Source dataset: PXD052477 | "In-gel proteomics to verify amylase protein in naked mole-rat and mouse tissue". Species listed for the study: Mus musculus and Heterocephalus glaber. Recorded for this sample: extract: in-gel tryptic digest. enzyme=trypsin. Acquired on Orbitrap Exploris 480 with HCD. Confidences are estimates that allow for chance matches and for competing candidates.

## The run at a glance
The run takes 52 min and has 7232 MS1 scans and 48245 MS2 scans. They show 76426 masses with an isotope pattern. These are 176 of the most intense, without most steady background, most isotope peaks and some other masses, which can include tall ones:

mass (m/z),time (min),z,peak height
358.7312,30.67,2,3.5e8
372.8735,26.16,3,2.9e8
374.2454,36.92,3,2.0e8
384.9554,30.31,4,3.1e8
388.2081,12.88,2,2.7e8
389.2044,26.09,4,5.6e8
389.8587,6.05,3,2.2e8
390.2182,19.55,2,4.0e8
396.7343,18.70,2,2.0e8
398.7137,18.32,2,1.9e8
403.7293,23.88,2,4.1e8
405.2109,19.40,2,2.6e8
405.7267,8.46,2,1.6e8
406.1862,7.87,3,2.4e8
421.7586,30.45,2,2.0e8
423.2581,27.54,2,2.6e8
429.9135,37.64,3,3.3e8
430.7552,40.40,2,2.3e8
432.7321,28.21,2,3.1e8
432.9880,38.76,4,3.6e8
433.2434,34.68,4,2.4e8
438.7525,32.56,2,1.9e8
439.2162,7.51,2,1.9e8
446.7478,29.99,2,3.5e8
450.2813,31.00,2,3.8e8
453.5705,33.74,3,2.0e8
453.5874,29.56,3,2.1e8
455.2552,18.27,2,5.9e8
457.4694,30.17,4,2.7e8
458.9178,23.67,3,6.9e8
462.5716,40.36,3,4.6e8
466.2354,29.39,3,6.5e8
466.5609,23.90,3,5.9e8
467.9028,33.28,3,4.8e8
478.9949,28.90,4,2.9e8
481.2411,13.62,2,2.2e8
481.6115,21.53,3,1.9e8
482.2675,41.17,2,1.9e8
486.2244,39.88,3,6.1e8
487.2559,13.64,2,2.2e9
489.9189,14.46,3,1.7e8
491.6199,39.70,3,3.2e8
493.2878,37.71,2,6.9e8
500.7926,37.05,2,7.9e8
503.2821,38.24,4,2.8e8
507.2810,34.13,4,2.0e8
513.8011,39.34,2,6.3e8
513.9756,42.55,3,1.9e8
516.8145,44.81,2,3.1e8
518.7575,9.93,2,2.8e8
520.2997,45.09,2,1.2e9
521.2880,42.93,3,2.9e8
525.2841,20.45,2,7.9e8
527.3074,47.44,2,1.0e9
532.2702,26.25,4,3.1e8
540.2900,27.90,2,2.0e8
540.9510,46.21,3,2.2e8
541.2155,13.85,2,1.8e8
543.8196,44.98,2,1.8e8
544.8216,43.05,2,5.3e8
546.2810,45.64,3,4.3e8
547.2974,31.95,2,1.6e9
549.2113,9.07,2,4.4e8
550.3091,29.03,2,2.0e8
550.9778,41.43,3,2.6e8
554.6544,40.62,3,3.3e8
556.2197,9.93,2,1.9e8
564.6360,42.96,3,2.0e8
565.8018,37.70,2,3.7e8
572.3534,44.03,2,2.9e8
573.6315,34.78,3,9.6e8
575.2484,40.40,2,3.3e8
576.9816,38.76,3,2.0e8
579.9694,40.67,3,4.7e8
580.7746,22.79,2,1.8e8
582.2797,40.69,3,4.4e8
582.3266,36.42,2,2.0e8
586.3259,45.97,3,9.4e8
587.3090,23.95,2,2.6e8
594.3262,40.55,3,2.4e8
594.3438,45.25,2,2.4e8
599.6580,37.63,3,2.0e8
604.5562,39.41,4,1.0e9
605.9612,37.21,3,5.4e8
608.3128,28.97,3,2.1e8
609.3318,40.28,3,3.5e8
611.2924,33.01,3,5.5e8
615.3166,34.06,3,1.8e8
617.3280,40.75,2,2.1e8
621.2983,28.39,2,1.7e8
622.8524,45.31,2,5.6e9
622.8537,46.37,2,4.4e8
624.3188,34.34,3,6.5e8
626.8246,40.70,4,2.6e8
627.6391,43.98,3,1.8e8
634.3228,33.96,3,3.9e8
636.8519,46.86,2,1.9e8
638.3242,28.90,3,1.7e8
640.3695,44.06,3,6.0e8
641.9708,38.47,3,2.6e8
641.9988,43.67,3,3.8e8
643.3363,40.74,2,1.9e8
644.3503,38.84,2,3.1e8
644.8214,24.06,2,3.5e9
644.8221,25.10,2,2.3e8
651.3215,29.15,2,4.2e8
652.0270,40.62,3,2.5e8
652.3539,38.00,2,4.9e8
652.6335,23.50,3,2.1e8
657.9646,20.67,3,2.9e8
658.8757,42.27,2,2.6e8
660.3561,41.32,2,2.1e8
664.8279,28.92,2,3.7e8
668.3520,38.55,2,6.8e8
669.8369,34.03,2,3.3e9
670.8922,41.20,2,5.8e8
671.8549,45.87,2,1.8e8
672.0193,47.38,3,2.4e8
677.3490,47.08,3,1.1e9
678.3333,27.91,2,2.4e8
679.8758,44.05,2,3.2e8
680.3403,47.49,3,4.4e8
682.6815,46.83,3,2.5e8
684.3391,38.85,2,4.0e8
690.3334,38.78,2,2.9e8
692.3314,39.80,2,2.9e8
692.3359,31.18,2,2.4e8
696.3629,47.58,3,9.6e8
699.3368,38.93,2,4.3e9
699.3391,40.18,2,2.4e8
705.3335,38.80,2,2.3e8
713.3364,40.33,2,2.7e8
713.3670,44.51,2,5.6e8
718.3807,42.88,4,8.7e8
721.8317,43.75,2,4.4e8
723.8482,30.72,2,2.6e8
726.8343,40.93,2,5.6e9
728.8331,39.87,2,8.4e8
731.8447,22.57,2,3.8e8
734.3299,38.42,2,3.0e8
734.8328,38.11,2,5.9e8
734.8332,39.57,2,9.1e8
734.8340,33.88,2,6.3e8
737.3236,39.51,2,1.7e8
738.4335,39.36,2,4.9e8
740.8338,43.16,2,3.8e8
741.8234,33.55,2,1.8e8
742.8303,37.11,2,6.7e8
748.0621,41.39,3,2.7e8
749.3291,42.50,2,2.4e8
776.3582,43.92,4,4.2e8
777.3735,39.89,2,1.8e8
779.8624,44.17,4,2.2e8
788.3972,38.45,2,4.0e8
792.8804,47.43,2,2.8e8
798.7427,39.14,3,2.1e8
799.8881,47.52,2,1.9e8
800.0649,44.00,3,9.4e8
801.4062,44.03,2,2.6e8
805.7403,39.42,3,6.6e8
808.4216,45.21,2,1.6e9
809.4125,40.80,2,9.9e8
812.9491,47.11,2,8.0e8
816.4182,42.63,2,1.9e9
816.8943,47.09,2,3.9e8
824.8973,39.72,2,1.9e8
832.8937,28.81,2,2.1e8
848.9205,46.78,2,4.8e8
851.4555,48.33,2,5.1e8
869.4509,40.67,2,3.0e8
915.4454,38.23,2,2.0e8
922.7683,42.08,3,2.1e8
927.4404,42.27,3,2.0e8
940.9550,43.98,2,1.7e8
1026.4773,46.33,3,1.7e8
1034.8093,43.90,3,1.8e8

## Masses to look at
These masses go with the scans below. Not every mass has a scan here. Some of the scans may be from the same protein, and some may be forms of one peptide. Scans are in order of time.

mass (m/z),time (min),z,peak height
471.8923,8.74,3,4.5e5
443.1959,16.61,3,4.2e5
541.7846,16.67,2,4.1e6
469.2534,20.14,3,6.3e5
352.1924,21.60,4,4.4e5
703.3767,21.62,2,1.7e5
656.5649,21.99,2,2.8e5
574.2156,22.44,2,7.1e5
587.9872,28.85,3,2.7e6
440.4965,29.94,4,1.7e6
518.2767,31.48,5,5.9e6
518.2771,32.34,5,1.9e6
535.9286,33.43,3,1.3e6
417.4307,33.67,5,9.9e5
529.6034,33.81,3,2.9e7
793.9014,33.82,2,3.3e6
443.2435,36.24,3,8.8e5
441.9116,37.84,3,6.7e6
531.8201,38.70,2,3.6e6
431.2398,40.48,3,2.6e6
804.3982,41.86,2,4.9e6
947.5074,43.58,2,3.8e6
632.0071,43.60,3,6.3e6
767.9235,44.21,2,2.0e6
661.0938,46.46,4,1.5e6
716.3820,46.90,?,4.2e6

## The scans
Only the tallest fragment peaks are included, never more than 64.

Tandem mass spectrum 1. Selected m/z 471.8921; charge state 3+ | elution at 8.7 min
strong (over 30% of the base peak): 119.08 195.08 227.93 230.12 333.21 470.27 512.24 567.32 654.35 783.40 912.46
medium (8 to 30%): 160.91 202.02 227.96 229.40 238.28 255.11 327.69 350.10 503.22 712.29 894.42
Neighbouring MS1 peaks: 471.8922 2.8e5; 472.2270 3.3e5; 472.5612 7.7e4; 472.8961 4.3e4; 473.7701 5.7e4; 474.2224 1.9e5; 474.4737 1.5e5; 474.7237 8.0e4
Leading candidate: TQGSQEESPHSVK [0.99]
From: BTB/POZ domain-containing protein 8 (Kiaa1107, A0AAX6QTE1, Heterocephalus glaber)
Peaks accounted for: 230.12 b2, 327.69 y6++, 333.21 y3, 470.27 y4, 512.24 y9-NH3++, 567.32 y5, 654.35 y6, 783.40 y7, 894.42 y8-H2O, 912.46 y8

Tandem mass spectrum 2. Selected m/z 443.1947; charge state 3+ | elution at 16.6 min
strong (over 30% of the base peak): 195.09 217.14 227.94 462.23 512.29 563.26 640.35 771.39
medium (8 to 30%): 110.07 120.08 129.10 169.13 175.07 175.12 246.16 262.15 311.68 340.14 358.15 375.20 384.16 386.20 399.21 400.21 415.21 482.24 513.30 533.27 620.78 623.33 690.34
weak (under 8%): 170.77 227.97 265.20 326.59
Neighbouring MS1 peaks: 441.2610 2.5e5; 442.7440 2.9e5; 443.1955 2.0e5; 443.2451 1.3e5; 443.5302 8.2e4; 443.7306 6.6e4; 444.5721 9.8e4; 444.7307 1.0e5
Leading candidate: SDC[+57.0215]REFASEAR [0.98]
From: Heat shock protein 75 kDa, mitochondrial (TRAP1, A0A0P6J364, Heterocephalus glaber)
Peaks accounted for: 120.08 immonium F, 175.07 a2, 175.12 y1, 246.16 y2, 375.20 y3, 462.23 y4, 533.27 y5, 563.26 y9++, 620.78 y10++

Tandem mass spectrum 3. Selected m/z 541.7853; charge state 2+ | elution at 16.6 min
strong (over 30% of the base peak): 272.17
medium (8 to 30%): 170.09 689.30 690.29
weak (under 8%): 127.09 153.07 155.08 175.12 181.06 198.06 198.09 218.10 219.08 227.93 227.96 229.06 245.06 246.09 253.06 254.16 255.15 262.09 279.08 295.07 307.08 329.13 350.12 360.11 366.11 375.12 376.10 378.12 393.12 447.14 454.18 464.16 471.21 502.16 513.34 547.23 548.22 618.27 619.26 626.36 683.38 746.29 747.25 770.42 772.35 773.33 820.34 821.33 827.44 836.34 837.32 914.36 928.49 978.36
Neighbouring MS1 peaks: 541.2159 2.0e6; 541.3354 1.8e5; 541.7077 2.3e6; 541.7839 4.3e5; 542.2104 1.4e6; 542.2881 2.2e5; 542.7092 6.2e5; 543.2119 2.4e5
Leading candidate: GPTGSGPGPTVR [0.90]
From: Versican core protein (Vcan, A0AAX6SQT9, Heterocephalus glaber)
Peaks accounted for: 127.09 a2, 155.08 b2, 175.12 y1, 626.36 y6, 683.38 y7, 770.42 y8, 827.44 y9, 928.49 y10
Further peaks fit a co-eluting peptide: NM[+15.9949]MAAC[+57.0215]DPR (2+), giving 262.09 b2, 272.17 y2, 393.12 b3, 464.16 b4, 547.23 y4, 618.27 y5, 689.30 y6, 820.34 y7

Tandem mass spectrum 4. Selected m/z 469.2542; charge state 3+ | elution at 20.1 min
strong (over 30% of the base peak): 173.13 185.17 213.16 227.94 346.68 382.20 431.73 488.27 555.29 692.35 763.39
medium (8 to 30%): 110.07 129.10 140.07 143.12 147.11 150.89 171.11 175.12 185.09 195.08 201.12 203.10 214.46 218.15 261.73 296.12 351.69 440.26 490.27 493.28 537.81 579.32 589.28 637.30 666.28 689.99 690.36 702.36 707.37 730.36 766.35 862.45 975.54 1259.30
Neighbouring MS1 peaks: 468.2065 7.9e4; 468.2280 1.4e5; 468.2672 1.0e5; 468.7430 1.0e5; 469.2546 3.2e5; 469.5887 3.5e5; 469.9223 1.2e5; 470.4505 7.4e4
Leading candidate: ETTVLVAHDGHVK [0.99]
From: Versican core protein (Vcan, A0AAX6SQT9, Heterocephalus glaber)
Peaks accounted for: 110.07 immonium H, 129.10 y1-H2O, 143.12 int(VA-CO), 147.11 y1, 171.11 int(VA), 173.13 int(TV-CO), 185.17 int(VL-CO), 201.12 int(TV), 203.10 a2, 213.16 int(VL), 346.68 y6++, 382.20 y7++, 431.73 y8++, 440.26 y4, 488.27 y9++, 537.81 y10++, 555.29 y5, 579.32 y11-H2O++, 692.35 y6, 763.39 y7, 862.45 y8, 975.54 y9

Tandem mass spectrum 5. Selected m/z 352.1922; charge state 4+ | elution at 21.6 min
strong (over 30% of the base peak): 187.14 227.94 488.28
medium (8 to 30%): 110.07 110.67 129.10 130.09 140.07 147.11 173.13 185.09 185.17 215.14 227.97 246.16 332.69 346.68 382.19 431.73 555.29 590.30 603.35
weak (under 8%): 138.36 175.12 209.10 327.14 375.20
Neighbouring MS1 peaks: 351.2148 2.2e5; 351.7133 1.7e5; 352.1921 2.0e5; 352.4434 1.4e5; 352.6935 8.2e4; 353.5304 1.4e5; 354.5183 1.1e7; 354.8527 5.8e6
Same neutral mass as scan 4, in a different charge state. Shared peaks include scan 4's y1, y5, y6++, y7++, y8++ and y9++.
Leading candidate: ETTVLVAHDGHVK [0.99]
From: Versican core protein (Vcan, A0AAX6SQT9, Heterocephalus glaber)
Peaks accounted for: 110.07 immonium H, 129.10 y1-H2O, 130.09 y1-NH3, 147.11 y1, 346.68 y6++, 382.19 y7++, 431.73 y8++, 488.28 y9++, 555.29 y5

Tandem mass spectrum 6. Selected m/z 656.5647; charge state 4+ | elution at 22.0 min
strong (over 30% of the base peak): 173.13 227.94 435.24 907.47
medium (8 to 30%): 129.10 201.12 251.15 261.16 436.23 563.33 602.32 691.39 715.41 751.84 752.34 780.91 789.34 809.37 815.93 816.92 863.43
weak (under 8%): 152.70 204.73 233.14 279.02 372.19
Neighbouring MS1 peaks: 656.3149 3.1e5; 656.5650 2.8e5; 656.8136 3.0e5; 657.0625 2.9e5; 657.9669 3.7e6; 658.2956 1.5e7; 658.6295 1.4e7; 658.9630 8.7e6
Leading candidate: SILHNVHDNNNEDNVSEQKPYR at M+1 [0.85]
From: BTB/POZ domain-containing protein 8 (Kiaa1107, A0AAX6QTE1, Heterocephalus glaber)
Peaks accounted for: 173.13 a2, 201.12 b2, 435.24 y3, 563.33 y4, 691.39 y5, 751.84 b13++, 752.34 b13++ M+1, 907.47 y7

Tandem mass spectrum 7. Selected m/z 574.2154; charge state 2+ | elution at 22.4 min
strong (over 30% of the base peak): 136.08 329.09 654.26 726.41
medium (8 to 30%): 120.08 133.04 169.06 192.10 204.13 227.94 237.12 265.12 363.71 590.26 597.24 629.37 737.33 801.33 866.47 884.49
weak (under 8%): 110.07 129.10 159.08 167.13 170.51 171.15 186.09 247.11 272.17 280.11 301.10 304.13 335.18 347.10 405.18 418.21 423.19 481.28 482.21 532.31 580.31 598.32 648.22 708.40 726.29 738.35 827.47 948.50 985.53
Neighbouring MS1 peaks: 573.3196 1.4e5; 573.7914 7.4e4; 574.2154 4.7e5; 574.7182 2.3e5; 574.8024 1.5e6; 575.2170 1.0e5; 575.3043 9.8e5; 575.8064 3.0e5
Leading candidate: EGC[+57.0215]FGDM[+15.9949]MGK [0.90] / EGC[+57.0215]FGDMM[+15.9949]GK [0.05]
The doubt is over which residue is modified.
From: Versican core protein (Vcan, A0AAX6SQT9, Heterocephalus glaber)
Fragments explained for the first candidate: 120.08 immonium F, 129.10 y1-H2O, 133.04 immonium C(cam), 159.08 a2, 169.06 b2-H2O, 204.13 y2, 329.09 b3-H2O, 335.18 y3, 347.10 b3, 418.21 y4-CH4SO, 482.21 y4, 590.26 y6-CH4SO, 597.24 y5, 654.26 y6, 737.33 y7-CH4SO, 801.33 y7
Further peaks fit a co-eluting peptide: YTGTPPSNLAK (2+), giving 265.12 b2, 423.19 b4, 532.31 y5, 629.37 y6, 726.41 y7, 827.47 y8, 884.49 y9, 985.53 y10

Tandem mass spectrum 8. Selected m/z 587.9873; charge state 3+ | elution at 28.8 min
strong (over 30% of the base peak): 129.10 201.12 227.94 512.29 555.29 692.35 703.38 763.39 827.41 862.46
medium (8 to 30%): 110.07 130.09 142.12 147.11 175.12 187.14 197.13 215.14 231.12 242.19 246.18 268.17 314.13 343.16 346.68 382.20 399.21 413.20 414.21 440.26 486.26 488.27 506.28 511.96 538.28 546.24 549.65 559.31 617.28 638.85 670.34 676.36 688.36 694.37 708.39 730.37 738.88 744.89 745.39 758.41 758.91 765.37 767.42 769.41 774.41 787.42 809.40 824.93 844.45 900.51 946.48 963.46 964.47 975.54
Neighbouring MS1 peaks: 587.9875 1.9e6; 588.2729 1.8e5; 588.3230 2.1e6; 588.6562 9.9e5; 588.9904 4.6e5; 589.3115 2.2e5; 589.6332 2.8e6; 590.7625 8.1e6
Against scan 4, the neutral mass is about 356.20 Da heavier. Shared peaks include that scan's y5, y6, y6++, y7, y7++, y8, y9 and y9++.
Leading candidate: DLKETTVLVAHDGHVK [0.99]
From: Versican core protein (Vcan, A0AAX6SQT9, Heterocephalus glaber)
Peaks accounted for: 110.07 immonium H, 129.10 y1-H2O, 130.09 y1-NH3, 147.11 y1, 201.12 a2, 242.19 int(LK), 246.18 y2, 346.68 y6++, 382.20 y7++, 440.26 y4, 486.26 b4, 488.27 y9++, 511.96 y14+++, 549.65 y15+++, 555.29 y5, 638.85 y12++, 670.34 b6-H2O, 688.36 b6, 692.35 y6, 694.37 y13-H2O++, 703.38 y13++, 758.91 y14-NH3++, 763.39 y7, 767.42 y14++, 769.41 b7-H2O, 787.42 b7, 862.46 y8, 900.51 b8, 975.54 y9

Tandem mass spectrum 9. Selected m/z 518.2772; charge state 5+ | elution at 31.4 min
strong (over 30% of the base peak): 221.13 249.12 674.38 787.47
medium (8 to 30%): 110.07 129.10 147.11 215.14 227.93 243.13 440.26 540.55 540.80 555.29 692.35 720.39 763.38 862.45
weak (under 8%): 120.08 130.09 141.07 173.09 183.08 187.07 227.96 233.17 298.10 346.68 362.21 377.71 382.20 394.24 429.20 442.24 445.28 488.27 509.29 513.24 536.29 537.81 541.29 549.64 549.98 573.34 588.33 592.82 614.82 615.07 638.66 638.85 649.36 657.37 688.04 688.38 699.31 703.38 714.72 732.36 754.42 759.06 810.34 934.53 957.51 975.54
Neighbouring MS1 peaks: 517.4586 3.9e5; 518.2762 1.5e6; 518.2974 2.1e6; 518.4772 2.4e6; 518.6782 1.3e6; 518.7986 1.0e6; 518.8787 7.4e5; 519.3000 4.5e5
Compared with scan 8, the neutral mass is about 825.41 Da heavier. The peaks in common include that scan's y7, y7++, y8, y9, y9++, y12++, y13++ and y15+++.
Leading candidate: IEADPSGRDLKETTVLVAHDGHVK [0.99]
From: Versican core protein (Vcan, A0AAX6SQT9, Heterocephalus glaber)
Peaks accounted for: 110.07 immonium H, 129.10 y1-H2O, 130.09 y1-NH3, 147.11 y1, 215.14 a2, 243.13 b2, 346.68 y6++, 382.20 y7++, 429.20 b4, 440.26 y4, 488.27 y9++, 513.24 int(PSGRD), 537.81 y10++, 549.64 y15+++, 549.98 y15+++ M+1, 555.29 y5, 588.33 y11++, 638.85 y12++, 688.04 y19+++, 688.38 y19+++ M+1, 692.35 y6, 703.38 y13++, 720.39 y20+++, 763.38 y7, 862.45 y8, 975.54 y9
Further peaks fit a co-eluting peptide: TFITQQGIK (2+), giving 249.12 b2, 362.21 b3, 445.28 y4, 573.34 y5, 674.38 y6, 787.47 y7, 934.53 y8

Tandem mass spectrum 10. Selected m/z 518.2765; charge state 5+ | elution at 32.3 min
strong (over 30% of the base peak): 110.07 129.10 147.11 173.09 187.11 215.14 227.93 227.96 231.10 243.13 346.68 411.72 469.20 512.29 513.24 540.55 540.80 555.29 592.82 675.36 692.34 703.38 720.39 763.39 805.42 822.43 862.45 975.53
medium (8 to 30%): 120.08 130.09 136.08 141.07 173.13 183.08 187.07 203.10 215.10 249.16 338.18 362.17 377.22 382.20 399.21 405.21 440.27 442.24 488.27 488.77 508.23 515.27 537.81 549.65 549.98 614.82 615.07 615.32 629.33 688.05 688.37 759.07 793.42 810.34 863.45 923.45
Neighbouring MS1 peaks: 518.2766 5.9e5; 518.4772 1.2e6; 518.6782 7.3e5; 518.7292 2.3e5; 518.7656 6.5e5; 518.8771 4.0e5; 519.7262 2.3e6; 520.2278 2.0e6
The same precursor as scan 9. Shared peaks include scan 9's y8, y9, y9++, y10++, y13++, y15+++, y19+++ and y20+++.
Leading candidate: IEADPSGRDLKETTVLVAHDGHVK [0.99]
From: Versican core protein (Vcan, A0AAX6SQT9, Heterocephalus glaber)
Peaks accounted for: 110.07 immonium H, 129.10 y1-H2O, 130.09 y1-NH3, 147.11 y1, 215.14 a2, 243.13 b2, 346.68 y6++, 382.20 y7++, 440.27 y4, 488.27 y9++, 488.77 y9++ M+1, 513.24 int(PSGRD), 537.81 y10++, 549.65 y15+++, 549.98 y15+++ M+1, 555.29 y5, 688.05 y19+++, 692.34 y6, 703.38 y13++, 720.39 y20+++, 763.39 y7, 862.45 y8, 863.45 b16++, 975.53 y9

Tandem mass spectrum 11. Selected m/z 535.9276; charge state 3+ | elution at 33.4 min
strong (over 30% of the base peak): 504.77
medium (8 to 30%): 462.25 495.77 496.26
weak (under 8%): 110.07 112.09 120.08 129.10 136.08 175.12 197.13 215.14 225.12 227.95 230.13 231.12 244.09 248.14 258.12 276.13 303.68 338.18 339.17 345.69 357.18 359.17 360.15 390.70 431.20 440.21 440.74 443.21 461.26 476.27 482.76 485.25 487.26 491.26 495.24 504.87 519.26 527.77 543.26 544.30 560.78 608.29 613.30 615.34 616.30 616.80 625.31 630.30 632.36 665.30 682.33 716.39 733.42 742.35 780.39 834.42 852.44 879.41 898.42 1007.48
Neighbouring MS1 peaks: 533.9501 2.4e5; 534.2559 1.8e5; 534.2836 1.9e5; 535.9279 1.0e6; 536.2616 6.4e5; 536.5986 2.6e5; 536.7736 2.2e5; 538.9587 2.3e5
Leading candidate: ELNELQHEQFYR [0.99]
From: Heat shock protein 75 kDa, mitochondrial (TRAP1, A0A0P6J364, Heterocephalus glaber)
Peaks accounted for: 110.07 immonium H, 112.09 immonium R-NH3, 120.08 immonium F, 136.08 immonium Y, 175.12 y1, 215.14 a2, 225.12 b2-H2O, 338.18 y2, 339.17 b3-H2O, 357.18 b3, 440.21 y6++, 485.25 y3, 495.24 y7-H2O++, 560.78 y8++, 613.30 y4, 616.30 y9-H2O++, 616.80 y9-NH3++, 625.31 y9++, 682.33 y10++, 742.35 y5, 879.41 y6, 1007.48 y7

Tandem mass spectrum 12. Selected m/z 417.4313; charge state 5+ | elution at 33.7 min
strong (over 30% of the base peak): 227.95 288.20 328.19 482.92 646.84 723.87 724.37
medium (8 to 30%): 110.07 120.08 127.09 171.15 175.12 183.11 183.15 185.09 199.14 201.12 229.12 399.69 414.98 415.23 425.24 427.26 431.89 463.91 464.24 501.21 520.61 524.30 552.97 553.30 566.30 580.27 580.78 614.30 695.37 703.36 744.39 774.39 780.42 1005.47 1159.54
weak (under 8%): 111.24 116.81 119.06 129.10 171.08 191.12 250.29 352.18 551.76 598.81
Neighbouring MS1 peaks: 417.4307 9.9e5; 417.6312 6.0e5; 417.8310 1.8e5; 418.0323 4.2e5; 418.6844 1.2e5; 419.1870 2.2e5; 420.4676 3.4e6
Leading candidate: VVEVPLGPPRHQAHYDLR [0.99]
From: Alpha-2-HS-glycoprotein (Ahsg, G5BT89, Heterocephalus glaber)
Peaks accounted for: 110.07 immonium H, 171.15 a2, 175.12 y1, 199.14 b2, 201.12 int(VE-CO), 229.12 int(VE), 288.20 y2, 328.19 b3, 352.18 y5++, 425.24 int(VEVP), 427.26 b4, 463.91 y11+++, 482.92 y12+++, 520.61 y13+++, 524.30 b5, 552.97 y14+++, 566.30 y4, 646.84 y10++, 695.37 y11++, 703.36 y5, 723.87 y12++, 724.37 y12++ M+1, 774.39 y6, 780.42 y13++

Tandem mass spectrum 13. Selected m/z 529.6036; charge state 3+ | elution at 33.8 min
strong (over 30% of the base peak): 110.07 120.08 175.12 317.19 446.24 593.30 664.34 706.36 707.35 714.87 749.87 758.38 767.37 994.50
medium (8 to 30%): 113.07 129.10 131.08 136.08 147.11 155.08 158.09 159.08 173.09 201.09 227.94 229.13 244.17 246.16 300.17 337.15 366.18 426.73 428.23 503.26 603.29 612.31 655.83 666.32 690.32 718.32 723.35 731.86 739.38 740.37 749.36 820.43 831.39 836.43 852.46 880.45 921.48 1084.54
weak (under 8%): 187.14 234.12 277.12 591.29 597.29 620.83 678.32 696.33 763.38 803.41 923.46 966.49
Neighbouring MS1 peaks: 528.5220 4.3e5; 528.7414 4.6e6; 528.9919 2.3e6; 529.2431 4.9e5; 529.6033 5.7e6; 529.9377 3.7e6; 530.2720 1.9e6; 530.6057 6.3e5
Leading candidate: ASTSRYTLNFEAAR [0.99]
From: Versican core protein (Vcan, A0AAX6SQT9, Heterocephalus glaber)
Peaks accounted for: 120.08 immonium F, 131.08 a2, 136.08 immonium Y, 158.09 y1-NH3, 159.08 b2, 173.09 int(EA-CO), 175.12 y1, 201.09 int(EA), 229.13 y2-NH3, 246.16 y2, 277.12 int(FE), 300.17 y3-NH3, 317.19 y3, 428.23 y4-H2O, 446.24 y4, 503.26 b5, 593.30 y5, 612.31 y10-NH3++, 620.83 y10++, 655.83 y11-NH3++, 664.34 y11++, 666.32 b6, 690.32 y6-NH3, 706.36 y12-NH3++, 707.35 y6, 714.87 y12++, 739.38 a7, 749.36 b7-H2O, 749.87 y13-NH3++, 758.38 y13++, 767.37 b7, 803.41 y7-NH3, 820.43 y7, 852.46 a8, 880.45 b8, 921.48 y8, 994.50 b9, 1084.54 y9

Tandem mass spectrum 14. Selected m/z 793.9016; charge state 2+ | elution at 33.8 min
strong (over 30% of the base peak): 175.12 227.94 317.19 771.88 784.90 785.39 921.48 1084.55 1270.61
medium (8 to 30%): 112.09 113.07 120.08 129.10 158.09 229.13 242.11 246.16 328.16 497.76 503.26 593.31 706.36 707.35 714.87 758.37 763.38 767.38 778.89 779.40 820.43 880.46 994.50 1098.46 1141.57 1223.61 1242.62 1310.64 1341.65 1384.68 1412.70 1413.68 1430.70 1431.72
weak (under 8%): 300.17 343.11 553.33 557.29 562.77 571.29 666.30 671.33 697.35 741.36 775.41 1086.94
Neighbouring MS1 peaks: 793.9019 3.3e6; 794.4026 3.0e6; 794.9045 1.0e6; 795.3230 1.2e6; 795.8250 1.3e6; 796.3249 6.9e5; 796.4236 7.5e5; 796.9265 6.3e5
Same neutral mass as scan 13, at another charge and at about the same time. Shared peaks include scan 13's y3, y5, y6, y7, y8, y9, y12++ and y13++.
Leading candidate: ASTSRYTLNFEAAR [0.99]
From: Versican core protein (Vcan, A0AAX6SQT9, Heterocephalus glaber)
Peaks accounted for: 112.09 immonium R-NH3, 120.08 immonium F, 158.09 y1-NH3, 175.12 y1, 229.13 y2-NH3, 242.11 b3-H2O, 246.16 y2, 300.17 y3-NH3, 317.19 y3, 497.76 b9++, 503.26 b5, 562.77 b10-NH3++, 571.29 b10++, 593.31 y5, 671.33 b12++, 706.36 y12-NH3++, 707.35 y6, 714.87 y12++, 758.37 y13++, 767.38 b7, 784.90 parent-H2O++, 785.39 parent-NH3++, 820.43 y7, 880.46 b8, 921.48 y8, 994.50 b9, 1084.55 y9, 1141.57 b10, 1223.61 y10-NH3, 1270.61 b11, 1310.64 y11-NH3, 1341.65 b12, 1384.68 a13, 1412.70 b13

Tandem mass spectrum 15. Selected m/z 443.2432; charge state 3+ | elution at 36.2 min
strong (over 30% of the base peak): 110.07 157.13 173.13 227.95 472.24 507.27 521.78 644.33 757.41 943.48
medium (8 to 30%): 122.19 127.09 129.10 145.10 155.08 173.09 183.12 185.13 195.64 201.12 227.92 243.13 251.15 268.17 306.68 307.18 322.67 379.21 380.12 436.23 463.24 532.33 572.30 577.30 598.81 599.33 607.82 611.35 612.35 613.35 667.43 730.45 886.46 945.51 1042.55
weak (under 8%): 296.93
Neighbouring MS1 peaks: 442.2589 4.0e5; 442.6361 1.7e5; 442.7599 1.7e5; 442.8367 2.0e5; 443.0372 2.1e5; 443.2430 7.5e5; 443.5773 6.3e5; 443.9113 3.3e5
Leading candidate: LATVGELHAAW[+3.9949]R [0.85]
From: Versican core protein (Vcan, A0AAX6SQT9, Heterocephalus glaber)
Peaks accounted for: 110.07 immonium H, 145.10 int(AT-CO), 155.08 int(AT-H2O), 157.13 a2, 173.09 int(AT), 173.13 int(TV-CO), 185.13 b2, 201.12 int(TV), 243.13 int(EL), 251.15 int(LH), 268.17 b3-H2O, 322.67 y5++, 379.21 y6++, 436.23 y3, 463.24 y8-H2O++, 472.24 y8++, 507.27 y4, 521.78 y9++, 572.30 y10++, 577.30 b11++, 598.81 y11-H2O++, 607.82 y11++, 644.33 y5, 757.41 y6, 886.46 y7, 943.48 y8, 945.51 b10-H2O, 1042.55 y9

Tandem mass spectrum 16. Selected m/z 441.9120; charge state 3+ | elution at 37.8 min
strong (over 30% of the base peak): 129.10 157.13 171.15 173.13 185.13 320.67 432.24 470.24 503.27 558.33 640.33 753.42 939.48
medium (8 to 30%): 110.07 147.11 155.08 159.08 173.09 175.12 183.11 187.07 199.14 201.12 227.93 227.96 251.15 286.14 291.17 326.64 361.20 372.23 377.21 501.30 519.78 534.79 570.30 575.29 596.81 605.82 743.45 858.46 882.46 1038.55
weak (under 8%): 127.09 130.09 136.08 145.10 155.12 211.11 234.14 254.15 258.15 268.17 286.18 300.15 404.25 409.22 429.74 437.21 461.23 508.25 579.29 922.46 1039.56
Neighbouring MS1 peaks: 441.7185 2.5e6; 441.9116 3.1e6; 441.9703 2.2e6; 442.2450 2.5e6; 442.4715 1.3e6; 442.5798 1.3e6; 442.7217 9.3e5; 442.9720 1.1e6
Against scan 15, this peptide measures about 3.99 Da lighter. Shared peaks include that scan's b2. Shifted by that mass, divided by the ion's charge: that scan's y3 to 432.24, y4 to 503.27, y5 to 640.33, y5++ to 320.67, y6 to 753.42.
Leading candidate: LATVGELHAAWR [0.99]
From: Versican core protein (Vcan, A0AAX6SQT9, Heterocephalus glaber)
Peaks accounted for: 110.07 immonium H, 145.10 int(AT-CO), 155.08 int(AT-H2O), 157.13 a2, 159.08 int(GE-CO), 173.09 int(AT), 173.13 int(TV-CO), 175.12 y1, 183.11 int(TV-H2O), 185.13 b2, 187.07 int(GE), 201.12 int(TV), 258.15 int(TVG), 268.17 b3-H2O, 286.14 int(VGE), 286.18 b3, 300.15 int(GEL), 320.67 y5++, 361.20 y2, 377.21 y6++, 432.24 y3, 437.21 int(GELH), 461.23 y8-H2O++, 470.24 y8++, 503.27 y4, 519.78 y9++, 570.30 y10++, 596.81 y11-H2O++, 605.82 y11++, 640.33 y5, 753.42 y6, 882.46 y7, 922.46 y8-NH3, 939.48 y8, 1038.55 y9

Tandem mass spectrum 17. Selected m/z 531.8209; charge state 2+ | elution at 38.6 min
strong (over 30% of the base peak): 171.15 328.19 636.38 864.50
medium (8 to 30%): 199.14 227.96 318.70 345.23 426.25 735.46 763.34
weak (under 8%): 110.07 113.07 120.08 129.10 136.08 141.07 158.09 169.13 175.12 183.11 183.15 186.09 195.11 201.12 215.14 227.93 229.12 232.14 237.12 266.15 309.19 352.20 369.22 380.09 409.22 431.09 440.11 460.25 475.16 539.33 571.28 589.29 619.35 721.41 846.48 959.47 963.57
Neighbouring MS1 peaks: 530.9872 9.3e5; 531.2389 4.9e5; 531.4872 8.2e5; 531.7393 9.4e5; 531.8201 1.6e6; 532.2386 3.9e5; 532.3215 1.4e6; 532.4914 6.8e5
Relative to scan 12, this peptide measures about 1020.49 Da lighter. Recurring here: scan 12's b2, b3 and y1.
Leading candidate: VVEVPLGPPR [0.99]
From: Alpha-2-HS-glycoprotein (Ahsg, G5BT89, Heterocephalus glaber)
Peaks accounted for: 158.09 y1-NH3, 171.15 a2, 175.12 y1, 195.11 int(PP), 199.14 b2, 201.12 int(VE-CO), 229.12 int(VE), 318.70 y6++, 328.19 b3, 352.20 y3-NH3, 369.22 y3, 409.22 y4-NH3, 426.25 y4, 539.33 y5, 619.35 y6-NH3, 636.38 y6, 735.46 y7, 846.48 y8-H2O, 864.50 y8, 963.57 y9

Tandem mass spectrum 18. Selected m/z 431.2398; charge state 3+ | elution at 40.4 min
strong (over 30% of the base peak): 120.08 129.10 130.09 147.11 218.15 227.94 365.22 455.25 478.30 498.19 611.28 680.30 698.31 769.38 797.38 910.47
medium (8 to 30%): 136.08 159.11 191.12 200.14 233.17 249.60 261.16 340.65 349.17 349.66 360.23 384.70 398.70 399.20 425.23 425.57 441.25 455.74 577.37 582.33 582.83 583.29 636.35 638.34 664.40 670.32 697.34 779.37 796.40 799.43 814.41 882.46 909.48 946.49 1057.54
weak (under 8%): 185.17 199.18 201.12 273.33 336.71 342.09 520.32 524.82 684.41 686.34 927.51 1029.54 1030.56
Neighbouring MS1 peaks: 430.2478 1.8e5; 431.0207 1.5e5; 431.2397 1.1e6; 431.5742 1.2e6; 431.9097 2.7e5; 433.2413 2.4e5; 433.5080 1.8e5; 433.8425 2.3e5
Leading candidate: QDDRLSVLFAK [0.99]
From: Alpha-2-HS-glycoprotein (Ahsg, G5BT89, Heterocephalus glaber)
Peaks accounted for: 120.08 immonium F, 129.10 y1-H2O, 130.09 y1-NH3, 147.11 y1, 200.14 y2-H2O, 201.12 y2-NH3, 218.15 y2, 233.17 int(LF-CO), 249.60 b4-NH3++, 261.16 int(LF), 342.09 b3-NH3, 349.17 b6-H2O++, 349.66 b6-NH3++, 360.23 int(VLF), 365.22 y3, 398.70 b7-H2O++, 399.20 b7-NH3++, 425.23 parent-H2O+++, 425.57 parent-NH3+++, 455.25 b8-H2O++, 455.74 b8-NH3++, 478.30 y4, 498.19 b4-NH3, 524.82 y9++, 577.37 y5, 582.33 y10++, 582.83 y10++ M+1, 611.28 b5-NH3, 664.40 y6, 697.34 b6-H2O, 698.31 b6-NH3, 796.40 b7-H2O, 797.38 b7-NH3, 814.41 b7, 909.48 b8-H2O, 910.47 b8-NH3, 927.51 b8, 1057.54 b9-NH3

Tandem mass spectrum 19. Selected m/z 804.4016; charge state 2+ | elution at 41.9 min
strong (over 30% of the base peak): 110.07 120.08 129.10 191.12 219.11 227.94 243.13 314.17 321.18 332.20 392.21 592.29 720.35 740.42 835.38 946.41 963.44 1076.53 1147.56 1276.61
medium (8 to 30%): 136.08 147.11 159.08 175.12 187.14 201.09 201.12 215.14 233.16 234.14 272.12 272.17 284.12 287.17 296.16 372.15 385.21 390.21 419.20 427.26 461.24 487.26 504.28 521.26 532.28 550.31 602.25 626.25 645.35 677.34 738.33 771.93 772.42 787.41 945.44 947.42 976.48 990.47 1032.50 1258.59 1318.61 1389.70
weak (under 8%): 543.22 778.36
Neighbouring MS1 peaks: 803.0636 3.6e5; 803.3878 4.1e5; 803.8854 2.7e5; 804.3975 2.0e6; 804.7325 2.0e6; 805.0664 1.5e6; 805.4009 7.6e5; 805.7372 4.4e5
Leading candidate: AFLEALQDQAEASSK [0.99]
From: Heat shock protein 75 kDa, mitochondrial (TRAP1, A0A0P6J364, Heterocephalus glaber)
Peaks accounted for: 120.08 immonium F, 129.10 y1-H2O, 147.11 y1, 159.08 int(AS), 191.12 a2, 201.09 int(EA), 215.14 int(LE-CO), 219.11 b2, 234.14 y2, 243.13 int(LE), 272.12 int(AEA), 296.16 int(LEA-H2O), 314.17 int(LEA), 321.18 y3, 332.20 b3, 372.15 int(QDQ), 390.21 int(FLE), 392.21 y4, 427.26 int(LEAL), 461.24 b4, 504.28 a5, 521.26 y5, 532.28 b5, 592.29 y6, 720.35 y7, 835.38 y8, 945.44 y9-H2O, 946.41 y9-NH3, 963.44 y9, 1076.53 y10, 1147.56 y11, 1258.59 y12-H2O, 1276.61 y12, 1389.70 y13

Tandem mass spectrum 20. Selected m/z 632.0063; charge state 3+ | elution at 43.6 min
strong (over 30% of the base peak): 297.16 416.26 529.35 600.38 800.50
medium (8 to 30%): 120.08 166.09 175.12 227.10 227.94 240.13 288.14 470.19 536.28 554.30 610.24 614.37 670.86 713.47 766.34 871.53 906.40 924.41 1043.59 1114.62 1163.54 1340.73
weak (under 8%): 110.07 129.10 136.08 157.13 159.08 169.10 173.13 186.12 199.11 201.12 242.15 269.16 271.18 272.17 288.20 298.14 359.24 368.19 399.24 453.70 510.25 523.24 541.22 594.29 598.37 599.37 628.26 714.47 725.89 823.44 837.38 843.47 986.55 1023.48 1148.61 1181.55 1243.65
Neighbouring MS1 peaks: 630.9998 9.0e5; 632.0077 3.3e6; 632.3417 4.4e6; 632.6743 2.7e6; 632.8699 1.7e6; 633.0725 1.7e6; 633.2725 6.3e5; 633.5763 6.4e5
Leading candidate: ASVPAQPEAGDASLALGALR [0.99]
From: Versican core protein (Vcan, A0AAX6SQT9, Heterocephalus glaber)
Peaks accounted for: 159.08 b2, 169.10 int(PA), 173.13 int(SL-CO), 175.12 y1, 199.11 int(PE-CO), 201.12 int(SL), 227.10 int(PE), 240.13 b3-H2O, 242.15 int(ALG), 271.18 y2-NH3, 288.20 y2, 297.16 int(PAQ), 359.24 y3, 399.24 y4-NH3, 416.26 y4, 470.19 int(PEAGD), 529.35 y5, 536.28 b6-H2O, 541.22 int(PEAGDA), 554.30 b6, 594.29 int(PAQPEA), 600.38 y6, 670.86 y14++, 713.47 y7, 725.89 y15-H2O++, 800.50 y8, 871.53 y9, 1023.48 b11, 1043.59 y11, 1114.62 y12, 1163.54 b13-H2O, 1181.55 b13, 1340.73 y14

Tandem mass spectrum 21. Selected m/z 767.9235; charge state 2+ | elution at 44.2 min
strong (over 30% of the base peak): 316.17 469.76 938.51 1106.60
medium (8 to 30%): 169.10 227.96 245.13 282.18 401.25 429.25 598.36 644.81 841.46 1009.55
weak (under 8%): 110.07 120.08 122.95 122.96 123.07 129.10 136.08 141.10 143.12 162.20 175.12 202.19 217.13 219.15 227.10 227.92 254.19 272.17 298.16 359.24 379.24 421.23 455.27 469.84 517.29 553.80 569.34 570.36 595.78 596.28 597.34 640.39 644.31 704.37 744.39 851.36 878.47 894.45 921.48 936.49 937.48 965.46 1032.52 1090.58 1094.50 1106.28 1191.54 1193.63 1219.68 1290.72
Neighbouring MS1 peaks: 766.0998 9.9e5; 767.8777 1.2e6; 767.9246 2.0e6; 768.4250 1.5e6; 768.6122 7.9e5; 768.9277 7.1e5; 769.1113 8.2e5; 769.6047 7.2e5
Leading candidate: FPALPAPPAGAGEALR [0.99]
From: Versican core protein (Vcan, A0AAX6SQT9, Heterocephalus glaber)
Peaks accounted for: 120.08 immonium F, 141.10 int(PA-CO), 169.10 int(PA), 175.12 y1, 217.13 a2, 245.13 b2, 282.18 int(PAL), 298.16 b3-H2O, 316.17 b3, 359.24 y3, 379.24 int(PALP), 401.25 a4, 421.23 y9++, 429.25 b4, 469.76 y10++, 553.80 y12++, 569.34 a6, 597.34 b6, 744.39 y8, 841.46 y9, 921.48 y10-NH3, 938.51 y10, 1009.55 y11, 1106.60 y12, 1219.68 y13, 1290.72 y14

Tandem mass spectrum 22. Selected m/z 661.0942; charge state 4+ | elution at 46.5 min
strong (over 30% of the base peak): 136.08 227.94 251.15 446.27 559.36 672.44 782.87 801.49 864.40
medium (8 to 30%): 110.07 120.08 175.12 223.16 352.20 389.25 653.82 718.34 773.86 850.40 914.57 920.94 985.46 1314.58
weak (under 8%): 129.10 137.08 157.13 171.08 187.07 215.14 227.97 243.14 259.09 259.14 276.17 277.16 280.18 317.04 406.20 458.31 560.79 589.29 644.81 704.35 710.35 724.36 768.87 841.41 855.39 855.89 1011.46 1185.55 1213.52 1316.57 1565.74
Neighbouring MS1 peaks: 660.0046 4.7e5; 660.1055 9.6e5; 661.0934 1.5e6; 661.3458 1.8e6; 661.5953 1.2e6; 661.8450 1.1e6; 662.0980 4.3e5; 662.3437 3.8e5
Leading candidate: HLTPTGREVEGEEEYLEILGITR [0.99]
From: Limbic system-associated membrane protein isoform X1 (Lsamp, A0AAX6TG68, Heterocephalus glaber)
Peaks accounted for: 110.07 immonium H, 136.08 immonium Y, 137.08 immonium Y M+1, 175.12 y1, 187.07 int(EG), 215.14 int(LT), 223.16 a2, 243.14 int(LE), 251.15 b2, 259.09 int(EE), 259.14 y2-NH3, 276.17 y2, 277.16 int(YL), 280.18 y5++, 352.20 b3, 389.25 y3, 406.20 int(EYL), 446.27 y4, 559.36 y5, 560.79 b10++, 644.81 b12-H2O++, 653.82 b12++, 672.44 y6, 718.34 b13++, 724.36 y12-NH3++, 773.86 b14-H2O++, 782.87 b14++, 801.49 y7, 855.39 b15-H2O++, 855.89 b15-NH3++, 864.40 b15++, 914.57 y8, 920.94 b16++, 985.46 b17++

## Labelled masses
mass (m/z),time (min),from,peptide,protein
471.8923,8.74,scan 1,TQGSQEESPHSVK,BTB/POZ domain-containing protein 8 (A0AAX6QTE1)
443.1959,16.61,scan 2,SDC[+57.0215]REFASEAR,TRAP1
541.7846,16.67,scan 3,GPTGSGPGPTVR,Vcan
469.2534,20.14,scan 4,ETTVLVAHDGHVK,Vcan
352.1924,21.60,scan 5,ETTVLVAHDGHVK,Vcan
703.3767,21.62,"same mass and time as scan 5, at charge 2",ETTVLVAHDGHVK,Vcan
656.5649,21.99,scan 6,SILHNVHDNNNEDNVSEQKPYR at M+1,BTB/POZ domain-containing protein 8 (A0AAX6QTE1)
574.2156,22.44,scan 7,EGC[+57.0215]FGDM[+15.9949]MGK (site uncertain),Vcan
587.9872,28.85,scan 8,DLKETTVLVAHDGHVK,Vcan
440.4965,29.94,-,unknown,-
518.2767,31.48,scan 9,IEADPSGRDLKETTVLVAHDGHVK,Vcan
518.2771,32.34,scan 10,IEADPSGRDLKETTVLVAHDGHVK,Vcan
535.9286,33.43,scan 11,ELNELQHEQFYR,TRAP1
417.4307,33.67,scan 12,VVEVPLGPPRHQAHYDLR,Ahsg
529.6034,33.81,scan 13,ASTSRYTLNFEAAR,Vcan
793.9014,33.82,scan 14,ASTSRYTLNFEAAR,Vcan
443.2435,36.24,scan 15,LATVGELHAAW[+3.9949]R,Vcan
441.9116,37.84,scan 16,LATVGELHAAWR,Vcan
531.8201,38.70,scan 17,VVEVPLGPPR,Ahsg
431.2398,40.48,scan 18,QDDRLSVLFAK,Ahsg
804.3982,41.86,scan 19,AFLEALQDQAEASSK,TRAP1
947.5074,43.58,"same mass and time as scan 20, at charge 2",ASVPAQPEAGDASLALGALR,Vcan
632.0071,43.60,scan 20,ASVPAQPEAGDASLALGALR,Vcan
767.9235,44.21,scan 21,FPALPAPPAGAGEALR,Vcan
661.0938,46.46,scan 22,HLTPTGREVEGEEEYLEILGITR,Lsamp
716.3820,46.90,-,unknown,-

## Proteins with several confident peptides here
- Scans 1 and 6: 2 peptides of BTB/POZ domain-containing protein 8 (Kiaa1107, A0AAX6QTE1, Heterocephalus glaber). These scans cover residues 912-924 and 1020-1041 of its 1846 residues.
- Scans 2, 11 and 19: 3 peptides of Heat shock protein 75 kDa, mitochondrial (TRAP1, A0A0P6J364, Heterocephalus glaber). These scans cover residues 265-279, 342-352 and 388-399 of its 787 residues.
- Scans 3, 4, 5, 7, 8, 9, 10, 13, 14, 15, 16, 20 and 21: 9 peptides of Versican core protein (Vcan, A0AAX6SQT9, Heterocephalus glaber). These scans cover residues 24-35, 48-63, 69-92, 101-120, 155-168, 214-223 and 276-287 of its 3385 residues.
- Scans 12, 17 and 18: 3 peptides of Alpha-2-HS-glycoprotein (Ahsg, G5BT89, Heterocephalus glaber). These scans cover residues 121-131 and 296-313 of its 360 residues.